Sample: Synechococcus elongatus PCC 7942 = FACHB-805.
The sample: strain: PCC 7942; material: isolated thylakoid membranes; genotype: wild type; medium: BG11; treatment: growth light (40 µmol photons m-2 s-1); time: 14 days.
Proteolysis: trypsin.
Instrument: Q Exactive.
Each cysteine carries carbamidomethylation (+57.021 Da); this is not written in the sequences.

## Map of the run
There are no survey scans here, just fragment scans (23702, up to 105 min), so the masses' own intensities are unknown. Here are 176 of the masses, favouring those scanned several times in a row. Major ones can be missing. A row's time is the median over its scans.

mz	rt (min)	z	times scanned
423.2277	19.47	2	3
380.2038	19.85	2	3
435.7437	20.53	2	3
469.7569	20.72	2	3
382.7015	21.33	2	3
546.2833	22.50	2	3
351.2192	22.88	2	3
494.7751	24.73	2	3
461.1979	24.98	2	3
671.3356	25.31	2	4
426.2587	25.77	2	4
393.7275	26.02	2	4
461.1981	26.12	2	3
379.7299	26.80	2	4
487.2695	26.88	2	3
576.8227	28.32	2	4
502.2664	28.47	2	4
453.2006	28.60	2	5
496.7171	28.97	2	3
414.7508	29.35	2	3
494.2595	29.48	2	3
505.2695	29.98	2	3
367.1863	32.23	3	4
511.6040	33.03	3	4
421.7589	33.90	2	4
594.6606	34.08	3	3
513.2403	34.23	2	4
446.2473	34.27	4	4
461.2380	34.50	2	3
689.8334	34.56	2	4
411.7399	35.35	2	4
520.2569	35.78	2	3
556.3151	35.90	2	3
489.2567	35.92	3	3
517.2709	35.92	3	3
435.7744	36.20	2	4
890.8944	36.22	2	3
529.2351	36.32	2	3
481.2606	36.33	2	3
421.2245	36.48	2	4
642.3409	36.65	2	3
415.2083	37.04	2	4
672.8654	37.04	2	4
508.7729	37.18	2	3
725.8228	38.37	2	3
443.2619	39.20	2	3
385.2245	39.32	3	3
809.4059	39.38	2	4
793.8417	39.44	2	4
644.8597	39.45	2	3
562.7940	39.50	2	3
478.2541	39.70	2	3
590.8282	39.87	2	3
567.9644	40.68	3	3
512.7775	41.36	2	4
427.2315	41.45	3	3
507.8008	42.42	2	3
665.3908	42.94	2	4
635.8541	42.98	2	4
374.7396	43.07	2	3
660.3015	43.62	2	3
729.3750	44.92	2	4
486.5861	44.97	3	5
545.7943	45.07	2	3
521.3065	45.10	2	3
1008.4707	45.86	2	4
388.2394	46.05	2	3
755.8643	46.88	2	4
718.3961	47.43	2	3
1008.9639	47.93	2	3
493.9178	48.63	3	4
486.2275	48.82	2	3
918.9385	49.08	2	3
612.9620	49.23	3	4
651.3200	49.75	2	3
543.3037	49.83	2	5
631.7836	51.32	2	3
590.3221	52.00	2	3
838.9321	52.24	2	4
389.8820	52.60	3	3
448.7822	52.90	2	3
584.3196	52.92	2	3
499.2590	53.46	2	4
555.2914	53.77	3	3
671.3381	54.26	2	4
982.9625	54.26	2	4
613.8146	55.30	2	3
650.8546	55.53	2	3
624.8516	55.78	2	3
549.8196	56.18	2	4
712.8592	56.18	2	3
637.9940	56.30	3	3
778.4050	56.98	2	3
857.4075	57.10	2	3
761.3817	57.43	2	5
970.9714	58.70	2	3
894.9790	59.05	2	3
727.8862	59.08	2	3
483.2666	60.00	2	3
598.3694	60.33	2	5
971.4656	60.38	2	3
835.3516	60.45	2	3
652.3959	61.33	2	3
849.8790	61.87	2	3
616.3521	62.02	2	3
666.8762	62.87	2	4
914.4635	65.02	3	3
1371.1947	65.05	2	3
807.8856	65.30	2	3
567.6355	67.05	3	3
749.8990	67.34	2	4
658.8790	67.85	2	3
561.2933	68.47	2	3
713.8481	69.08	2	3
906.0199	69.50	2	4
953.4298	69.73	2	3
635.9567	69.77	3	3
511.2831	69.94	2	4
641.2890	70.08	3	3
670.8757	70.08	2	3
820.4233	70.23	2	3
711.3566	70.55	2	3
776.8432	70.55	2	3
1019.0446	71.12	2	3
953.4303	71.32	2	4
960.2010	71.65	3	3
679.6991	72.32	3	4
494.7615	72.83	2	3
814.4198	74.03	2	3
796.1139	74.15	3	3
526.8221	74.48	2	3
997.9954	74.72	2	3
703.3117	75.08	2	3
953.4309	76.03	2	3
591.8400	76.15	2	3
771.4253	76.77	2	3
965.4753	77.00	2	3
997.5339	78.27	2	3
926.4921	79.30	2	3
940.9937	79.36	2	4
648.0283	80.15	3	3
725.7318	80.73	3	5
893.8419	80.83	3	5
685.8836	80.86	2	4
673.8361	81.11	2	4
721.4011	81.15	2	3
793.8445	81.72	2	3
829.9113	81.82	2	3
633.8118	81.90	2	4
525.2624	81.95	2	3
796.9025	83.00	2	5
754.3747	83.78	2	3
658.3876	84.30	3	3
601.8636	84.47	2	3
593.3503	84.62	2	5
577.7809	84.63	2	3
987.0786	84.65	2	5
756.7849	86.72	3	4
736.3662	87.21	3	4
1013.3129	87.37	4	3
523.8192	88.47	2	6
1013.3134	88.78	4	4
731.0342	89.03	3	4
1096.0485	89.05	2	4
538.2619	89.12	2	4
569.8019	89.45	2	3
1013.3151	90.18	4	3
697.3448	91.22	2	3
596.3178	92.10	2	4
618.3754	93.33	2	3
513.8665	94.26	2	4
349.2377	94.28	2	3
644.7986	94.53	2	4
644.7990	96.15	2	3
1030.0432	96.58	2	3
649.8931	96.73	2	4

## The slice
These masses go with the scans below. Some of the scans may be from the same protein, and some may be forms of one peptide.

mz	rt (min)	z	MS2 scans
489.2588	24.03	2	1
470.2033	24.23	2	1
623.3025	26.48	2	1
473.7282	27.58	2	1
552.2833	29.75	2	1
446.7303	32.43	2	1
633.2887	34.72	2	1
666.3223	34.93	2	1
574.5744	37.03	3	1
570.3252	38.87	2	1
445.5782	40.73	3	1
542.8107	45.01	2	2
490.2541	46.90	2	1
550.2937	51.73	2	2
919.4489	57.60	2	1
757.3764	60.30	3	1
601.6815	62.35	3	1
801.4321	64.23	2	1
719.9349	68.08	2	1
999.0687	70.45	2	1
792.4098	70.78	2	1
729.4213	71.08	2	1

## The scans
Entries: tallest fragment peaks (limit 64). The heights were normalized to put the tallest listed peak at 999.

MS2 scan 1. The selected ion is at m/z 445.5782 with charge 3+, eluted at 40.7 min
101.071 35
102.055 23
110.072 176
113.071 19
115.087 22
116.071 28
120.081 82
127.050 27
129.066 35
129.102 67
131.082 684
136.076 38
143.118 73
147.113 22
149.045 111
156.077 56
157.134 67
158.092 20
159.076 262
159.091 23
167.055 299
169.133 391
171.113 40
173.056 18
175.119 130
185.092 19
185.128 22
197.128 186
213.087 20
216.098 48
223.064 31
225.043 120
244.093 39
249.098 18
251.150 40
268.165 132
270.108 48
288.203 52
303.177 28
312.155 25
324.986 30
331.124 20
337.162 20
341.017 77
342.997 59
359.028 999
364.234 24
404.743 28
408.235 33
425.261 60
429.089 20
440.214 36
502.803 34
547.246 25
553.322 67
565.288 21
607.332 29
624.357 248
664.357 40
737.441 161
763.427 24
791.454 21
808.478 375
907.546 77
What it could be:
- SAGDPVAIAQHLR	99%
From: 4-diphosphocytidyl-2-C-methyl-D-erythritol kinase (ispE, Q31RH7)
Annotation:
  131.082 a2
  169.133 int(PV-CO)
  808.478 y7
  159.076 b2
  624.357 y5
  197.128 int(PV)
  110.072 immonium H
  737.441 y6
  268.165 int(PVA)
  175.119 y1
  907.546 y8
  143.118 int(VA-CO)
  553.322 y4
  157.134 int(AI-CO)
  425.261 y3
  288.203 y2
  270.108 int(GDP)
  216.098 b3
  171.113 int(VA)
  251.150 int(HL)
  244.093 int(AGD)
  101.071 immonium Q
  129.066 int(AG)
  502.803 y9^2
  408.235 y3-NH3
  607.332 y5-NH3
  404.743 y7^2
  312.155 int(DPV)
  185.128 int(AI)
  791.454 y7-NH3
  337.162 int(AQH)
  213.087 int(DP)
  331.124 b4
  158.092 y1-NH3
  185.092 int(DP-CO)
  173.056 int(GD)

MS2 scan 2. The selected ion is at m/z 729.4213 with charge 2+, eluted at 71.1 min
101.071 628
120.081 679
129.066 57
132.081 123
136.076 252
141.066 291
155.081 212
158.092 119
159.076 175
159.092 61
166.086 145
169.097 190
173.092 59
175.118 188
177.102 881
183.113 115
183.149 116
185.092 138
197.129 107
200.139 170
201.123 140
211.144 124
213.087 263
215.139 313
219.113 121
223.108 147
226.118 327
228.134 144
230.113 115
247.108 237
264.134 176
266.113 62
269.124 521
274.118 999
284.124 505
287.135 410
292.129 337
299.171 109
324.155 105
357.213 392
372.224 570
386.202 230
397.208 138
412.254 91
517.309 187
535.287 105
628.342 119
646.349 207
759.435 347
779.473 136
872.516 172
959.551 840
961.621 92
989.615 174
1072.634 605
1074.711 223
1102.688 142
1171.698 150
What it could be:
- GTQVISLLEQLTR	99%
From: Ribosome-binding factor A (rbfA, Q31RD2)
Annotation:
  959.551 y8
  101.071 immonium Q
  1072.634 y9
  372.224 y3-NH3
  269.124 b3-H2O
  287.135 b3
  759.435 y6
  141.066 b2-H2O
  386.202 b4
  646.349 y5
  175.118 y1
  517.309 y4
  159.076 b2
  872.516 y7
  1171.698 y10
  628.342 y5-H2O
  158.092 y1-NH3

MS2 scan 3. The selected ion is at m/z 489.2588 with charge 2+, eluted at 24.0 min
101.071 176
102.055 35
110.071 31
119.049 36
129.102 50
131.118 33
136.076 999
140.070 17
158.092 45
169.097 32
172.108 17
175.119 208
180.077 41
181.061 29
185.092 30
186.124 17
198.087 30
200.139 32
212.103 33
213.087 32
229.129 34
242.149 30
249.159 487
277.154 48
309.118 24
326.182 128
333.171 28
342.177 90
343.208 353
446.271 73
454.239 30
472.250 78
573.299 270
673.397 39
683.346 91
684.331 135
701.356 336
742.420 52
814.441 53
What it could be:
- YLQTEPAR	98%
From: 4-diphosphocytidyl-2-C-methyl-D-erythritol kinase (ispE, Q31RH7)
Annotation:
  136.076 immonium Y
  249.159 a2
  343.208 y3
  701.356 y6
  573.299 y5
  175.119 y1
  101.071 immonium Q
  684.331 y6-NH3
  326.182 y3-NH3
  683.346 y6-H2O
  342.177 y6-H2O^2
  472.250 y4
  814.441 y7
  277.154 b2
  158.092 y1-NH3
  102.055 immonium E
  229.129 y2-NH3
  169.097 int(PA)
  242.149 int(LQ)
  454.239 y4-H2O

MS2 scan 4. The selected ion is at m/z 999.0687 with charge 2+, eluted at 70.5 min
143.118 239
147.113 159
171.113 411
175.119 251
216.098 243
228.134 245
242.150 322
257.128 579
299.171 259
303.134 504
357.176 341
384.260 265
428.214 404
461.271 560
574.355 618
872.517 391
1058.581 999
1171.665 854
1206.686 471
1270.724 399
What it could be:
- VAAGLDSLVLGEGQILSQVK	99%
From: Glutamyl-tRNA reductase (hemA, Q31QY3)
Annotation:
  1058.581 y10
  1171.665 y11
  574.355 y5
  461.271 y4
  171.113 b2
  428.214 int(EGQI)
  1270.724 y12
  872.517 y8
  357.176 int(AGLD)
  242.150 b3
  299.171 b4
  228.134 int(QV)
  216.098 int(SQ)
  143.118 a2
  147.113 y1

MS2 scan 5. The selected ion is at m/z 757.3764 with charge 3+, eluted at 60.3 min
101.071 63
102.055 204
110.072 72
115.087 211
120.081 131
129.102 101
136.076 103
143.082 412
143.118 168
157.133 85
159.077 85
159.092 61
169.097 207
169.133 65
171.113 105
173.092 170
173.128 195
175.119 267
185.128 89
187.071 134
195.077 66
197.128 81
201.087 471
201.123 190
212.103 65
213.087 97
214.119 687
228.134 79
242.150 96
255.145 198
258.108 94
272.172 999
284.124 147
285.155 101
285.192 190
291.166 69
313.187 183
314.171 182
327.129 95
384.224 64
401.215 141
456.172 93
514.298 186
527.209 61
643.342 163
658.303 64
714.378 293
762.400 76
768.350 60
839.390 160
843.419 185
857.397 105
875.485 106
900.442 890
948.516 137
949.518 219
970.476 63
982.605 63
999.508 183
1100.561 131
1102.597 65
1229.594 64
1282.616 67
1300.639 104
What it could be:
- AAAVAEDGTAIAETVGEAELEPR	99%
From: Uncharacterized protein (Synpcc7942_1129, Q31P60)
Annotation:
  272.172 y2
  900.442 y8
  214.119 b3
  201.087 int(AE)
  143.082 b2
  714.378 y6
  175.119 y1
  115.087 a2
  102.055 immonium E
  255.145 y2-NH3
  173.128 int(TV-CO)
  201.123 int(TV)
  285.192 a4
  514.298 y4
  843.419 y7
  313.187 b4
  999.508 y9
  314.171 int(IAE)
  173.092 int(TA)
  143.118 int(AV-CO)
  643.342 y5
  839.390 b10-H2O
  401.215 y3
  187.071 int(GE)
  1100.561 y10
  857.397 b10
  171.113 int(AV)
  1300.639 y12
  242.150 int(AAV)
  258.108 int(GEA)
  185.128 int(AI)
  157.133 int(AI-CO)
  159.077 int(GT)
  1282.616 y12-H2O
  1229.594 y11
  384.224 b5
  970.476 b11
  768.350 b9-H2O

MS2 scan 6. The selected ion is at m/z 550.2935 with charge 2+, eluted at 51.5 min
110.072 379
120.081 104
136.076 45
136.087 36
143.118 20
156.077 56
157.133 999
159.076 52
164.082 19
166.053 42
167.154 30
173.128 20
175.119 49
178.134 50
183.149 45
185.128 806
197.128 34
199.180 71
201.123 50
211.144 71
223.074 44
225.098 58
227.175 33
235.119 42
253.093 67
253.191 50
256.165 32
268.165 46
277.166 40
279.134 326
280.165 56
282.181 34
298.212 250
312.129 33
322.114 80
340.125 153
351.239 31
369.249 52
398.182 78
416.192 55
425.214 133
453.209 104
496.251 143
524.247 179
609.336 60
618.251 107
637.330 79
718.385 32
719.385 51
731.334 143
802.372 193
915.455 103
What it could be:
- ALLALSDHPY	99%
From: Uncharacterized protein (Synpcc7942_1129, Q31P60)
Annotation:
  157.133 a2
  185.128 b2
  110.072 immonium H
  279.134 y2
  298.212 b3
  802.372 y7
  340.125 int(SDH)
  731.334 y6
  618.251 y5
  453.209 int(LSDH)
  915.455 y8
  322.114 int(SDH-H2O)
  398.182 y3-H2O
  199.180 int(LL-CO)
  253.093 int(DH)
  225.098 int(DH-CO)
  416.192 y3
  369.249 b4
  201.123 int(LS)
  136.076 immonium Y
  235.119 int(HP)
  227.175 int(LL)
  351.239 b4-H2O
  173.128 int(LS-CO)

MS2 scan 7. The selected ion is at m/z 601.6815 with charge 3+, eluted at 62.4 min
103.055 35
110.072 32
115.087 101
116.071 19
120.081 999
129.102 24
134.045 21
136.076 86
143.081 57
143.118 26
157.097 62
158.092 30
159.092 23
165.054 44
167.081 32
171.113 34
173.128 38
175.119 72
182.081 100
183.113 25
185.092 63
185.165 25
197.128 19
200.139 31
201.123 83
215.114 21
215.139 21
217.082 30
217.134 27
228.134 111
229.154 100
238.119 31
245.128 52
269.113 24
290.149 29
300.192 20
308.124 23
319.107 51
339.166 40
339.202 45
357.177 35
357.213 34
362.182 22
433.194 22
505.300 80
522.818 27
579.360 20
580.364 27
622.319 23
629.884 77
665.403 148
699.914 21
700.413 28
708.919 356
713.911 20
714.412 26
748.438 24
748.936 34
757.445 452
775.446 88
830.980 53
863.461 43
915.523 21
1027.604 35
What it could be: no reliable match

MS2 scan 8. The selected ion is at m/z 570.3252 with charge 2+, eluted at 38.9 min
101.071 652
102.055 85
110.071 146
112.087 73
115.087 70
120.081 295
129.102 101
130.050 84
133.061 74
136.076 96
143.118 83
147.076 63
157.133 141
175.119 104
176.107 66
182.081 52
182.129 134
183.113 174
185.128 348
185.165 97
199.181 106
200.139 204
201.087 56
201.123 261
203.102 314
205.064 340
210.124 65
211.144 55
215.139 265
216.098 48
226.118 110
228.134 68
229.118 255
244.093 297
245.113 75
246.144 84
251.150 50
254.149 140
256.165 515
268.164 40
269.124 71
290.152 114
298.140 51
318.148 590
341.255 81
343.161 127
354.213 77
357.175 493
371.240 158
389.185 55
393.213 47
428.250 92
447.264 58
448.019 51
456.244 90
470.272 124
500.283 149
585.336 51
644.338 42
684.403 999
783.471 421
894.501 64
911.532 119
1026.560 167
What it could be:
- IDQVIAERPV	99%
From: ATP-dependent Clp protease proteolytic subunit 3 (clpP3, Q9L4P3)
Annotation:
  684.403 y6
  101.071 immonium Q
  357.175 b3
  783.471 y7
  215.139 y2
  201.123 a2
  229.118 b2
  1026.560 y9
  371.240 y3
  500.283 y4
  343.161 int(DQV)
  470.272 int(IAER)
  911.532 y8
  428.250 a4
  456.244 b4
  102.055 immonium E
  354.213 y3-NH3
  112.087 immonium R-NH3
  894.501 y8-NH3
  447.264 y8-H2O^2

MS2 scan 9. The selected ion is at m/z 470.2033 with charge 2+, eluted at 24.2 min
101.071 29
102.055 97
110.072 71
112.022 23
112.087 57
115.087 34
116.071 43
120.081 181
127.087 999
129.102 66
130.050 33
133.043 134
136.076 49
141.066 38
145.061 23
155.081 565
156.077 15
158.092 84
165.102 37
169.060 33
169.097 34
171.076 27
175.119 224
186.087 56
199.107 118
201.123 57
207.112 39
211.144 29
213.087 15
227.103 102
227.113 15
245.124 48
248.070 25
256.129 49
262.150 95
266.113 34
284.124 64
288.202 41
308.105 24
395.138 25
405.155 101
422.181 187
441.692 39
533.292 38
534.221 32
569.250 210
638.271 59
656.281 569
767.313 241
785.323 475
What it could be:
- GPESFCSR	99%
From: Uncharacterized protein (Synpcc7942_1129, Q31P60)
Annotation:
  127.087 a2
  656.281 y5
  155.081 b2
  785.323 y6
  767.313 y6-H2O
  175.119 y1
  569.250 y4
  422.181 y3
  120.081 immonium F
  133.043 immonium C(cam)
  199.107 int(PE-CO)
  227.103 int(PE)
  405.155 y3-NH3
  102.055 immonium E
  262.150 y2
  158.092 y1-NH3
  284.124 b3
  638.271 y5-H2O
  112.087 immonium R-NH3
  256.129 a3
  245.124 y2-NH3
  441.692 y7^2
  266.113 b3-H2O
  248.070 int(CS)
  395.138 int(SFC)
  308.105 int(FC)

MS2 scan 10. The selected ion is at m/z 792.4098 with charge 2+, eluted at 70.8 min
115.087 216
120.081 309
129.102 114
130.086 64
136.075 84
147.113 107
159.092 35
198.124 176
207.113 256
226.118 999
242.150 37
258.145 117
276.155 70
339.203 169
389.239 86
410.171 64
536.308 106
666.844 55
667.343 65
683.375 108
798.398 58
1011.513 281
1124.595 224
What it could be:
- SFPQIGGVDFFLEK	99%
From: 4-diphosphocytidyl-2-C-methyl-D-erythritol kinase (ispE, Q31RH7)
Annotation:
  226.118 int(PQ)
  120.081 immonium F
  1011.513 y9
  207.113 a2
  1124.595 y10
  198.124 int(PQ-CO)
  339.203 int(PQI)
  258.145 y2-H2O
  129.102 y1-H2O
  683.375 y5
  147.113 y1
  536.308 y4
  389.239 y3
  276.155 y2
  667.343 y12-NH3^2 iso1
  130.086 y1-NH3
  410.171 int(DFF)
  798.398 y6
  666.844 y12-NH3^2
  242.150 int(QI)

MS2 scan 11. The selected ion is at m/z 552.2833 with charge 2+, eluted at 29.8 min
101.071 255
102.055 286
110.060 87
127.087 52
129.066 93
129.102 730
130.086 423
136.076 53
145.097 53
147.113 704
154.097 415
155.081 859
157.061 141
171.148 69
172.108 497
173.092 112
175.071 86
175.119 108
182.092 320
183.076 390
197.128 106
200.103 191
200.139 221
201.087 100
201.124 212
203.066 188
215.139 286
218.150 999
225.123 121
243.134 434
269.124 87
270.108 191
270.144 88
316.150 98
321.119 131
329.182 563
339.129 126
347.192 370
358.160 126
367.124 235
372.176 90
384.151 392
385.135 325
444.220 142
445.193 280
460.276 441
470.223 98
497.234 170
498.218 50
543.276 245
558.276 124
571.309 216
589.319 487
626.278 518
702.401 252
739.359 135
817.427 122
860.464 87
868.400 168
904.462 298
What it could be:
- QASDIEIEAK	99%
From: ATP-dependent Clp protease proteolytic subunit 3 (clpP3, Q9L4P3)
Annotation:
  218.150 y2
  129.102 y1-H2O
  147.113 y1
  329.182 y3-H2O
  626.278 b6-H2O
  172.108 a2
  589.319 y5
  460.276 y4
  243.134 int(IE)
  130.086 y1-NH3
  384.151 b4-H2O
  183.076 b2-NH3
  347.192 y3
  385.135 b4-NH3
  182.092 b2-H2O
  904.462 y8
  215.139 int(IE-CO)
  102.055 immonium E
  445.193 int(SDIE)
  101.071 a1
  702.401 y6
  543.276 parent-H2O^2
  200.139 y2-H2O
  571.309 y5-H2O
  201.124 y2-NH3
  270.108 b3-NH3
  200.103 b2
  203.066 int(SD)
  497.234 b5-H2O
  868.400 b8-H2O
  444.220 y8-NH3^2
  739.359 b7-H2O
  358.160 int(DIE)
  817.427 y7
  225.123 int(IE-H2O)
  173.092 int(EA-CO)
  201.087 int(EA)
  316.150 int(SDI)
  372.176 int(EIE)
  269.124 b3-H2O
  175.071 int(SD-CO)
  498.218 b5-NH3

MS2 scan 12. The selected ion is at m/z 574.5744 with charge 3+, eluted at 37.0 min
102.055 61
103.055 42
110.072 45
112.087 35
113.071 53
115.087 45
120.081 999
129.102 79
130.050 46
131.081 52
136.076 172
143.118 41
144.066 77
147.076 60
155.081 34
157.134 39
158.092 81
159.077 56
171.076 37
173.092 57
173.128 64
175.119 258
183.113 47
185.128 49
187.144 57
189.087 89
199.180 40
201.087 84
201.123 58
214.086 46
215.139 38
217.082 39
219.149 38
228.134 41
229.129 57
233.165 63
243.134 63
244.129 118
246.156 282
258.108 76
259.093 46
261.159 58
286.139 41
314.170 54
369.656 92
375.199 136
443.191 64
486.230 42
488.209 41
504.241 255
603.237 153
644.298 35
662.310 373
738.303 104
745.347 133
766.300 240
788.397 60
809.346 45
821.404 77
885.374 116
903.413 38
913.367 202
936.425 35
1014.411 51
What it could be:
- DTDRDYFM[Oxidation]SAEEAR	99%
From: ATP-dependent Clp protease proteolytic subunit 3 (clpP3, Q9L4P3)
Annotation:
  120.081 immonium F
  662.310 y6
  246.156 y2
  175.119 y1
  504.241 y4
  766.300 b6
  913.367 b7
  136.076 immonium Y
  603.237 b5
  375.199 y3
  745.347 y7-CH4SO
  885.374 a7
  738.303 a6
  189.087 a2
  201.087 int(AE)
  158.092 y1-NH3
  102.055 immonium E
  173.092 int(AE-CO)
  229.129 y2-NH3
  159.077 int(SA)
  131.081 int(SA-CO)
  259.093 int(EE)
  809.346 y7
  486.230 y4-H2O
  488.209 b4
  217.082 b2
  112.087 immonium R-NH3
  644.298 y6-H2O

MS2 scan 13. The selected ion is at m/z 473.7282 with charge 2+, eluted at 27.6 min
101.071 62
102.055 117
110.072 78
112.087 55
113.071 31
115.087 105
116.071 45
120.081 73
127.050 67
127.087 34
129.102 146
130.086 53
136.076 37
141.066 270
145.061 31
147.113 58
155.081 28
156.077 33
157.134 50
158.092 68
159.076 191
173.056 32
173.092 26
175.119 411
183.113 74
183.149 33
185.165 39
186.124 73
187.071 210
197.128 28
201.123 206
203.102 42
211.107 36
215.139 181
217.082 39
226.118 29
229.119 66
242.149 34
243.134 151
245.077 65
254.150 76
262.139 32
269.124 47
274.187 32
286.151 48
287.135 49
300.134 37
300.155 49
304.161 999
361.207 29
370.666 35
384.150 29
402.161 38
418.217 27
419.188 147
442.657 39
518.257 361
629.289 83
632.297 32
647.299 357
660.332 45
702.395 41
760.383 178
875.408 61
What it could be:
- ADLEVDER	99%
From: 4-diphosphocytidyl-2-C-methyl-D-erythritol kinase (ispE, Q31RH7)
Annotation:
  304.161 y2
  175.119 y1
  518.257 y4
  647.299 y5
  187.071 b2
  201.123 int(DL-CO)
  159.076 a2
  215.139 int(LE-CO)
  760.383 y6
  243.134 int(LE)
  419.188 y3
  102.055 immonium E
  629.289 y5-H2O
  158.092 y1-NH3
  229.119 int(DL)
  245.077 int(DE)
  875.408 y7
  112.087 immonium R-NH3
  287.135 y2-NH3
  300.155 b3
  286.151 y2-H2O
  217.082 int(DE-CO)
  402.161 y3-NH3

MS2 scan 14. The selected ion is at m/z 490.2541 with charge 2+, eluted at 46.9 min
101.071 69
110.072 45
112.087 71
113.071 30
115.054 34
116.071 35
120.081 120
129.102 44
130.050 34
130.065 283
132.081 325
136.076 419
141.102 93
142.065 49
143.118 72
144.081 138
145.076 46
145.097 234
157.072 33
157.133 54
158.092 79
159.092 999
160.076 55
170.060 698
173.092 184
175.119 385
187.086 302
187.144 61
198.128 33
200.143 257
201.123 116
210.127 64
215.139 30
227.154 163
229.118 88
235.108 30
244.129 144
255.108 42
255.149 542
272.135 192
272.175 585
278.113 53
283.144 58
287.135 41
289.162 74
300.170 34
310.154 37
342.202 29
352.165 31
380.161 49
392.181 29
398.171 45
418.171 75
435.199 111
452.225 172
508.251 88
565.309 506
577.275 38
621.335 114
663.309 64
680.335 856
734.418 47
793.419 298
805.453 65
What it could be:
- WIDIYNR	99%
From: ATP-dependent Clp protease proteolytic subunit 3 (clpP3, Q9L4P3)
Annotation:
  159.092 immonium W
  680.335 y5
  272.175 a2
  565.309 y4
  136.076 immonium Y
  175.119 y1
  793.419 y6
  272.135 y2-NH3
  452.225 y3
  201.123 int(ID-CO)
  435.199 y3-NH3
  229.118 int(ID)
  158.092 y1-NH3
  289.162 y2
  112.087 immonium R-NH3
  663.309 y5-NH3
  278.113 int(YN)
  300.170 b2
  392.181 int(DIY)
  342.202 int(IDI)
Probably co-isolated: TAALLGFER/2 at m/z 489.27, with b2 173.092, b3 244.129, y4 508.251, y5 621.335, y6 734.418, y7 805.453

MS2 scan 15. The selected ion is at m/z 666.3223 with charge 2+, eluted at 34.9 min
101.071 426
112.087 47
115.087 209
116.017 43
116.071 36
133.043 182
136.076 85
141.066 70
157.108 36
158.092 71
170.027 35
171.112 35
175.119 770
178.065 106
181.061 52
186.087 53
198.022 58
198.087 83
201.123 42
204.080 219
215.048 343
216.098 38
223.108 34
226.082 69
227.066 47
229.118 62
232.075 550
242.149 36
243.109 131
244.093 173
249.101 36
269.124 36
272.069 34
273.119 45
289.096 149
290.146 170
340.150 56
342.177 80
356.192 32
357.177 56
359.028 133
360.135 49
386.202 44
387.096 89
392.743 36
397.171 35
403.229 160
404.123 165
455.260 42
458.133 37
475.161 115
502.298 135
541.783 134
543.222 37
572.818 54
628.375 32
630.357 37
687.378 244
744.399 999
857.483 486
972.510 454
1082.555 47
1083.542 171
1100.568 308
What it could be:
- ACQDLGGQVIDR	99%
From: Uncharacterized protein (Synpcc7942_1129, Q31P60)
Annotation:
  744.399 y7
  175.119 y1
  232.075 b2
  857.483 y8
  972.510 y9
  101.071 immonium Q
  1100.568 y10
  687.378 y6
  204.080 a2
  133.043 immonium C(cam)
  244.093 int(QD)
  1083.542 y10-NH3
  290.146 y2
  404.123 int(CQD)
  403.229 y3
  289.096 int(CQ)
  502.298 y4
  541.783 y10-H2O^2
  243.109 int(GGQ)
  475.161 b4
  342.177 int(GGQV)
  158.092 y1-NH3
  229.118 int(DL)
  357.177 int(QDL)
  186.087 int(GQ)
  360.135 b3
  112.087 immonium R-NH3
  1082.555 y10-H2O
  273.119 y2-NH3
  386.202 y3-NH3
  201.123 int(DL-CO)
  216.098 int(QD-CO)
  630.357 y5
  458.133 b4-NH3
  157.108 y1-H2O
  171.112 int(LG)
  356.192 int(LGGQ)

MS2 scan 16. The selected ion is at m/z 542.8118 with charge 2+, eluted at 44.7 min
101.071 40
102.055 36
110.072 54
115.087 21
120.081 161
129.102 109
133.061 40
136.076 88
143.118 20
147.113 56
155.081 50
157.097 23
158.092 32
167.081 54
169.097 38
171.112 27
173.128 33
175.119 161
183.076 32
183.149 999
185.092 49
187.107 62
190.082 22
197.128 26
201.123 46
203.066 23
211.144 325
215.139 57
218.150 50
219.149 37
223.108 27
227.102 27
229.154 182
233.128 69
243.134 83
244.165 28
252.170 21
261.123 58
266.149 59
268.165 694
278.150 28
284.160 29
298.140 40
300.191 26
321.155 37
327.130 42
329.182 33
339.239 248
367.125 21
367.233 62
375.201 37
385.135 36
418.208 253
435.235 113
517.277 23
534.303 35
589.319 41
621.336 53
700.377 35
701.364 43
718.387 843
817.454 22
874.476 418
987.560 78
What it could be:
- PIGVPSVPYR	99%
From: ATP-dependent Clp protease proteolytic subunit 3 (clpP3, Q9L4P3)
Annotation:
  183.149 a2
  718.387 y6
  268.165 b3
  874.476 y8
  211.144 b2
  418.208 y3-NH3
  339.239 a4
  175.119 y1
  435.235 y3
  129.102 int(GV-CO)
  136.076 immonium Y
  987.560 y9
  233.128 int(PY-CO)
  367.233 b4
  187.107 int(SV)
  266.149 int(VPS-H2O)
  261.123 int(PY)
  167.081 int(PS-H2O)
  621.336 y5
  185.092 int(PS)
  701.364 y6-NH3
  169.097 int(SV-H2O)
  321.155 y2-NH3
  534.303 y4
  700.377 y6-H2O
  158.092 y1-NH3
  284.160 int(VPS)
  171.112 int(IG)
  197.128 int(VP)
  157.097 int(GV)
  517.277 y4-NH3
  817.454 y7
  143.118 int(IG-CO)

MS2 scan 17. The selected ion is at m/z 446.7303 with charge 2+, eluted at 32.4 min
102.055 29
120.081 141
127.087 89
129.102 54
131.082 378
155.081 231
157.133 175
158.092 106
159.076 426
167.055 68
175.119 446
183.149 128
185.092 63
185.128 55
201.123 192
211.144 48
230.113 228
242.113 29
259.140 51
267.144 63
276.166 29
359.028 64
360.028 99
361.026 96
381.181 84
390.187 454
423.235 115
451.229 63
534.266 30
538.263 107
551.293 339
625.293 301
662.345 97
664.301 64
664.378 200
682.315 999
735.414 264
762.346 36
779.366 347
What it could be:
- LPGSSFER	99%
From: ATP-dependent Clp protease proteolytic subunit 3 (clpP3, Q9L4P3)
Annotation:
  682.315 y6
  390.187 y7^2
  175.119 y1
  779.366 y7
  625.293 y5
  155.081 int(PG)
  120.081 immonium F
  183.149 a2
  538.263 y4
  158.092 y1-NH3
  127.087 int(PG-CO)
  381.181 y7-H2O^2
  664.301 y6-H2O
  451.229 y3
  211.144 b2
  762.346 y7-NH3
  242.113 int(PGS)
  102.055 immonium E
Probably co-isolated: SAAIQFTR/2 at m/z 447.25, with b2 159.076, b3 230.113, y2 276.166, y3 423.235, y4 551.293, y5 664.378, y6 735.414

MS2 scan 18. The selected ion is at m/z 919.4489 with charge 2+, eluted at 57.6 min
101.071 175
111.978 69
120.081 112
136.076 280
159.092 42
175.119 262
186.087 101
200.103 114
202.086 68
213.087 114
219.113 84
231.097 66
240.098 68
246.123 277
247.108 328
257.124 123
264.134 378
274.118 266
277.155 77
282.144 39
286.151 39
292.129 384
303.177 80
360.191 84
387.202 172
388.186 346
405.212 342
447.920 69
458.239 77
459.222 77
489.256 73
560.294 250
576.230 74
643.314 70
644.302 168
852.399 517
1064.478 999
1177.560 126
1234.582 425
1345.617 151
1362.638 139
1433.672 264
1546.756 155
What it could be:
- QYLAQGLPDYEAWQR	99%
From: Uncharacterized protein (Synpcc7942_1129, Q31P60)
Annotation:
  1064.478 y8
  852.399 y6
  1234.582 y10
  292.129 b2
  264.134 a2
  388.186 b3-NH3
  405.212 b3
  136.076 immonium Y
  274.118 b2-H2O
  1433.672 y12
  175.119 y1
  560.294 y4
  101.071 a1
  387.202 b3-H2O
  644.302 b6-NH3
  1546.756 y13
  1345.617 y11-NH3
  1362.638 y11
  1177.560 y9
  257.124 int(AQG)
  200.103 int(AQ)
  213.087 int(PD)
  186.087 int(QG)
  303.177 y2
  458.239 b4-H2O
  459.222 b4-NH3
  277.155 int(YL)
  576.230 int(PDYEA)
  489.256 y3
  643.314 b6-H2O
  159.092 immonium W
  286.151 y2-NH3

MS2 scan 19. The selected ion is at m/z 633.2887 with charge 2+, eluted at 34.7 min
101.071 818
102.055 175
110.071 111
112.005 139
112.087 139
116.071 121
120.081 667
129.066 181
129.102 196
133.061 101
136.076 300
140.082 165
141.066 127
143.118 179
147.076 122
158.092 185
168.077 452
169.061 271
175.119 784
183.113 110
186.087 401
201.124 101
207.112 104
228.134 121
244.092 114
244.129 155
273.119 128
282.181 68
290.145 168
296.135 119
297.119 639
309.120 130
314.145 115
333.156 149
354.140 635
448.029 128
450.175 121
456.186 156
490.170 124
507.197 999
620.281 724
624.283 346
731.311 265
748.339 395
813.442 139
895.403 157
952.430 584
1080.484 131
What it could be:
- QGQGFQLGCDR	99%
From: 4-diphosphocytidyl-2-C-methyl-D-erythritol kinase (ispE, Q31RH7)
Annotation:
  507.197 y4
  101.071 a1
  175.119 y1
  620.281 y5
  120.081 immonium F
  297.119 b3-NH3
  354.140 b4-NH3
  952.430 y8
  168.077 b2-H2O
  186.087 b2
  748.339 y6
  624.283 parent-H2O^2
  169.061 b2-NH3
  731.311 y6-NH3
  158.092 a2
  290.145 y2
  895.403 y7
  333.156 int(QGF)
  112.087 immonium R-NH3
  1080.484 y9
  273.119 y2-NH3
  490.170 y4-NH3
  450.175 y3
  296.135 b3-H2O
  314.145 b3

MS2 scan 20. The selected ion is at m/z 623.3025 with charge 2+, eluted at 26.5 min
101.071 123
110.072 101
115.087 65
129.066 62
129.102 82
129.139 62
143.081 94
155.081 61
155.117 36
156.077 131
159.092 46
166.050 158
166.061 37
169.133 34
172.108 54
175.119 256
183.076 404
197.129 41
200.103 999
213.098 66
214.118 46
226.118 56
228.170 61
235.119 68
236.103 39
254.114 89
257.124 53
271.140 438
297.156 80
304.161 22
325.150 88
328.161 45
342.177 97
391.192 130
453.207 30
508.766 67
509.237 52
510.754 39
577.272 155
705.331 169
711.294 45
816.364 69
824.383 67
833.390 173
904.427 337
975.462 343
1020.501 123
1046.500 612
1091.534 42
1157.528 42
What it could be:
- AQAAAQQWSER	99%
From: Uncharacterized protein (Synpcc7942_1129, Q31P60)
Annotation:
  200.103 b2
  1046.500 y9
  271.140 b3
  183.076 b2-NH3
  975.462 y8
  904.427 y7
  175.119 y1
  833.390 y6
  705.331 y5
  577.272 y4
  391.192 y3
  101.071 immonium Q
  342.177 b4
  143.081 int(AA)
  254.114 b3-NH3
  325.150 b4-NH3
  816.364 y6-NH3
  115.087 int(AA-CO)
  172.108 a2
  257.124 int(QQ)
  159.092 immonium W
  214.118 int(AAA)
  328.161 int(AQQ)
  1157.528 y10-NH3
  304.161 y2

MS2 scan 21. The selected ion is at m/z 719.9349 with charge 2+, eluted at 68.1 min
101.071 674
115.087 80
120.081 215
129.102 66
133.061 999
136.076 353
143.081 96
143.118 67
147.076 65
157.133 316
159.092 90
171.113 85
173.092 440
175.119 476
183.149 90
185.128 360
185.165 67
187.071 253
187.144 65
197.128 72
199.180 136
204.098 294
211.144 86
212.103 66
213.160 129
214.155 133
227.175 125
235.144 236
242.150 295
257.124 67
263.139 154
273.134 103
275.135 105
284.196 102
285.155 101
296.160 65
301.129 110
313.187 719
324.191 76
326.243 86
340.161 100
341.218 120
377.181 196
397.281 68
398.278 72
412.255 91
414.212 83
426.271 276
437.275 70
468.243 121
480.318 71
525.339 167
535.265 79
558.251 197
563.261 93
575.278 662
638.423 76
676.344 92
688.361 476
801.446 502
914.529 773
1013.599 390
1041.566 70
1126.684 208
What it could be:
- ALQLVLLIPTSDR	99%
From: Uncharacterized protein (Synpcc7942_1129, Q31P60)
Annotation:
  914.529 y8
  313.187 b3
  101.071 immonium Q
  575.278 y5
  801.446 y7
  175.119 y1
  688.361 y6
  1013.599 y9
  185.128 b2
  157.133 a2
  242.150 int(LQ)
  426.271 b4
  1126.684 y10
  558.251 y5-NH3
  377.181 y3
  525.339 b5
  199.180 int(LL-CO)
  214.155 int(LQ-CO)
  213.160 int(LV)
  227.175 int(LL)
  341.218 int(QLV)
  183.149 int(IP-CO)
  326.243 int(LVL)
  211.144 int(IP)
  638.423 b6
  398.278 a4
  185.165 int(LV-CO)
  296.160 b3-NH3

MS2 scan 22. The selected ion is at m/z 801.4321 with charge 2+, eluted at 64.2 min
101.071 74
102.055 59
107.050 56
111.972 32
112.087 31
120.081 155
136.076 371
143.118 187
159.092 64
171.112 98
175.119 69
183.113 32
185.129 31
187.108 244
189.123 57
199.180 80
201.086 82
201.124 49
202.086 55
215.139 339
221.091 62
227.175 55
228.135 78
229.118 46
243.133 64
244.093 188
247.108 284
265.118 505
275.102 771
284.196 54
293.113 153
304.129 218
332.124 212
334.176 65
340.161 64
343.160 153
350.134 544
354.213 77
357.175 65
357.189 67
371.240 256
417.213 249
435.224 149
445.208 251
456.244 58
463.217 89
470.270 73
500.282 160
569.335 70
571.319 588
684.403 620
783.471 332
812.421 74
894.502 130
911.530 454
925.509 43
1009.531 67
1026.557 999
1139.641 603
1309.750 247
Against scan 8, the neutral mass is about 462.21 Da heavier. Shared peaks include that scan's y2, y3, y4, y6, y7, y8 and y9.
What it could be:
- EYGLIDQVIAERPV	99%
From: ATP-dependent Clp protease proteolytic subunit 3 (clpP3, Q9L4P3)
Annotation:
  1026.557 y9
  275.102 b2-H2O
  684.403 y6
  1139.641 y10
  571.319 y5
  350.134 b3
  265.118 a2
  911.530 y8
  136.076 immonium Y
  215.139 y2
  783.471 y7
  371.240 y3
  445.208 b4-H2O
  1309.750 y12
  332.124 b3-H2O
  244.093 int(DQ)
  143.118 int(GL-CO)
  500.282 y4
  343.160 int(DQV)
  293.113 b2
  435.224 a4
  894.502 y8-NH3
  171.112 int(GL)
  463.217 b4
  201.086 int(AE)
  199.180 int(LI-CO)
  228.135 int(QV)
  354.213 y3-NH3
  101.071 immonium Q
  470.270 int(IAER)
  357.189 int(AER)
  1009.531 y9-NH3
  334.176 int(YGL)
  357.175 int(IDQ)
  221.091 int(YG)
  102.055 a1
  456.244 int(IDQV)
  227.175 int(LI)
  284.196 int(GLI)
  201.124 int(ID-CO)
  229.118 int(ID)
  185.129 int(IA)
  112.087 immonium R-NH3

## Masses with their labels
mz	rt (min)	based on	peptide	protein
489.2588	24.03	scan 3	YLQTEPAR	ispE
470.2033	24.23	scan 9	GPESFCSR	Uncharacterized protein (Q31P60)
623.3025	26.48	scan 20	AQAAAQQWSER	Uncharacterized protein (Q31P60)
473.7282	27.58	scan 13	ADLEVDER	ispE
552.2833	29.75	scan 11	QASDIEIEAK	clpP3
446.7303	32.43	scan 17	LPGSSFER	clpP3
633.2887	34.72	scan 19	QGQGFQLGCDR	ispE
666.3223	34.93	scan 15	ACQDLGGQVIDR	Uncharacterized protein (Q31P60)
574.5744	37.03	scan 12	DTDRDYFM[Oxidation]SAEEAR	clpP3
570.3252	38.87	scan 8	IDQVIAERPV	clpP3
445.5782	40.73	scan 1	SAGDPVAIAQHLR	ispE
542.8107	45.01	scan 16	PIGVPSVPYR	clpP3
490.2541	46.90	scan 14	WIDIYNR	clpP3
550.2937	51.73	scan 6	ALLALSDHPY	Uncharacterized protein (Q31P60)
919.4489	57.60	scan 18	QYLAQGLPDYEAWQR	Uncharacterized protein (Q31P60)
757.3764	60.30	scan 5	AAAVAEDGTAIAETVGEAELEPR	Uncharacterized protein (Q31P60)
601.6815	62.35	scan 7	unknown	-
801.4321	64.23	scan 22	EYGLIDQVIAERPV	clpP3
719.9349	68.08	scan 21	ALQLVLLIPTSDR	Uncharacterized protein (Q31P60)
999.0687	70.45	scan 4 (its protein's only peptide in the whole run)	VAAGLDSLVLGEGQILSQVK	hemA (rests on one peptide)
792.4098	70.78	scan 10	SFPQIGGVDFFLEK	ispE
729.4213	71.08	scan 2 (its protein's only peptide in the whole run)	GTQVISLLEQLTR	rbfA (rests on one peptide)

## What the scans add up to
- Scans 1, 3, 10, 13 and 19: 5 peptides of 4-diphosphocytidyl-2-C-methyl-D-erythritol kinase (ispE, Q31RH7). These scans cover residues 48-66, 79-92, 194-201 and 218-230 of its 314 residues.
- Scans 5, 6, 9, 15, 18, 20 and 21: 7 peptides of Uncharacterized protein (Synpcc7942_1129, Q31P60). These scans cover residues 87-99, 104-114, 184-193, 219-241 and 244-278 of its 282 residues.
- Scans 8, 11, 12, 14, 16, 17 and 22: 7 peptides of ATP-dependent Clp protease proteolytic subunit 3 (clpP3, Q9L4P3). These scans cover residues 2-26, 136-145 and 172-199 of its 199 residues.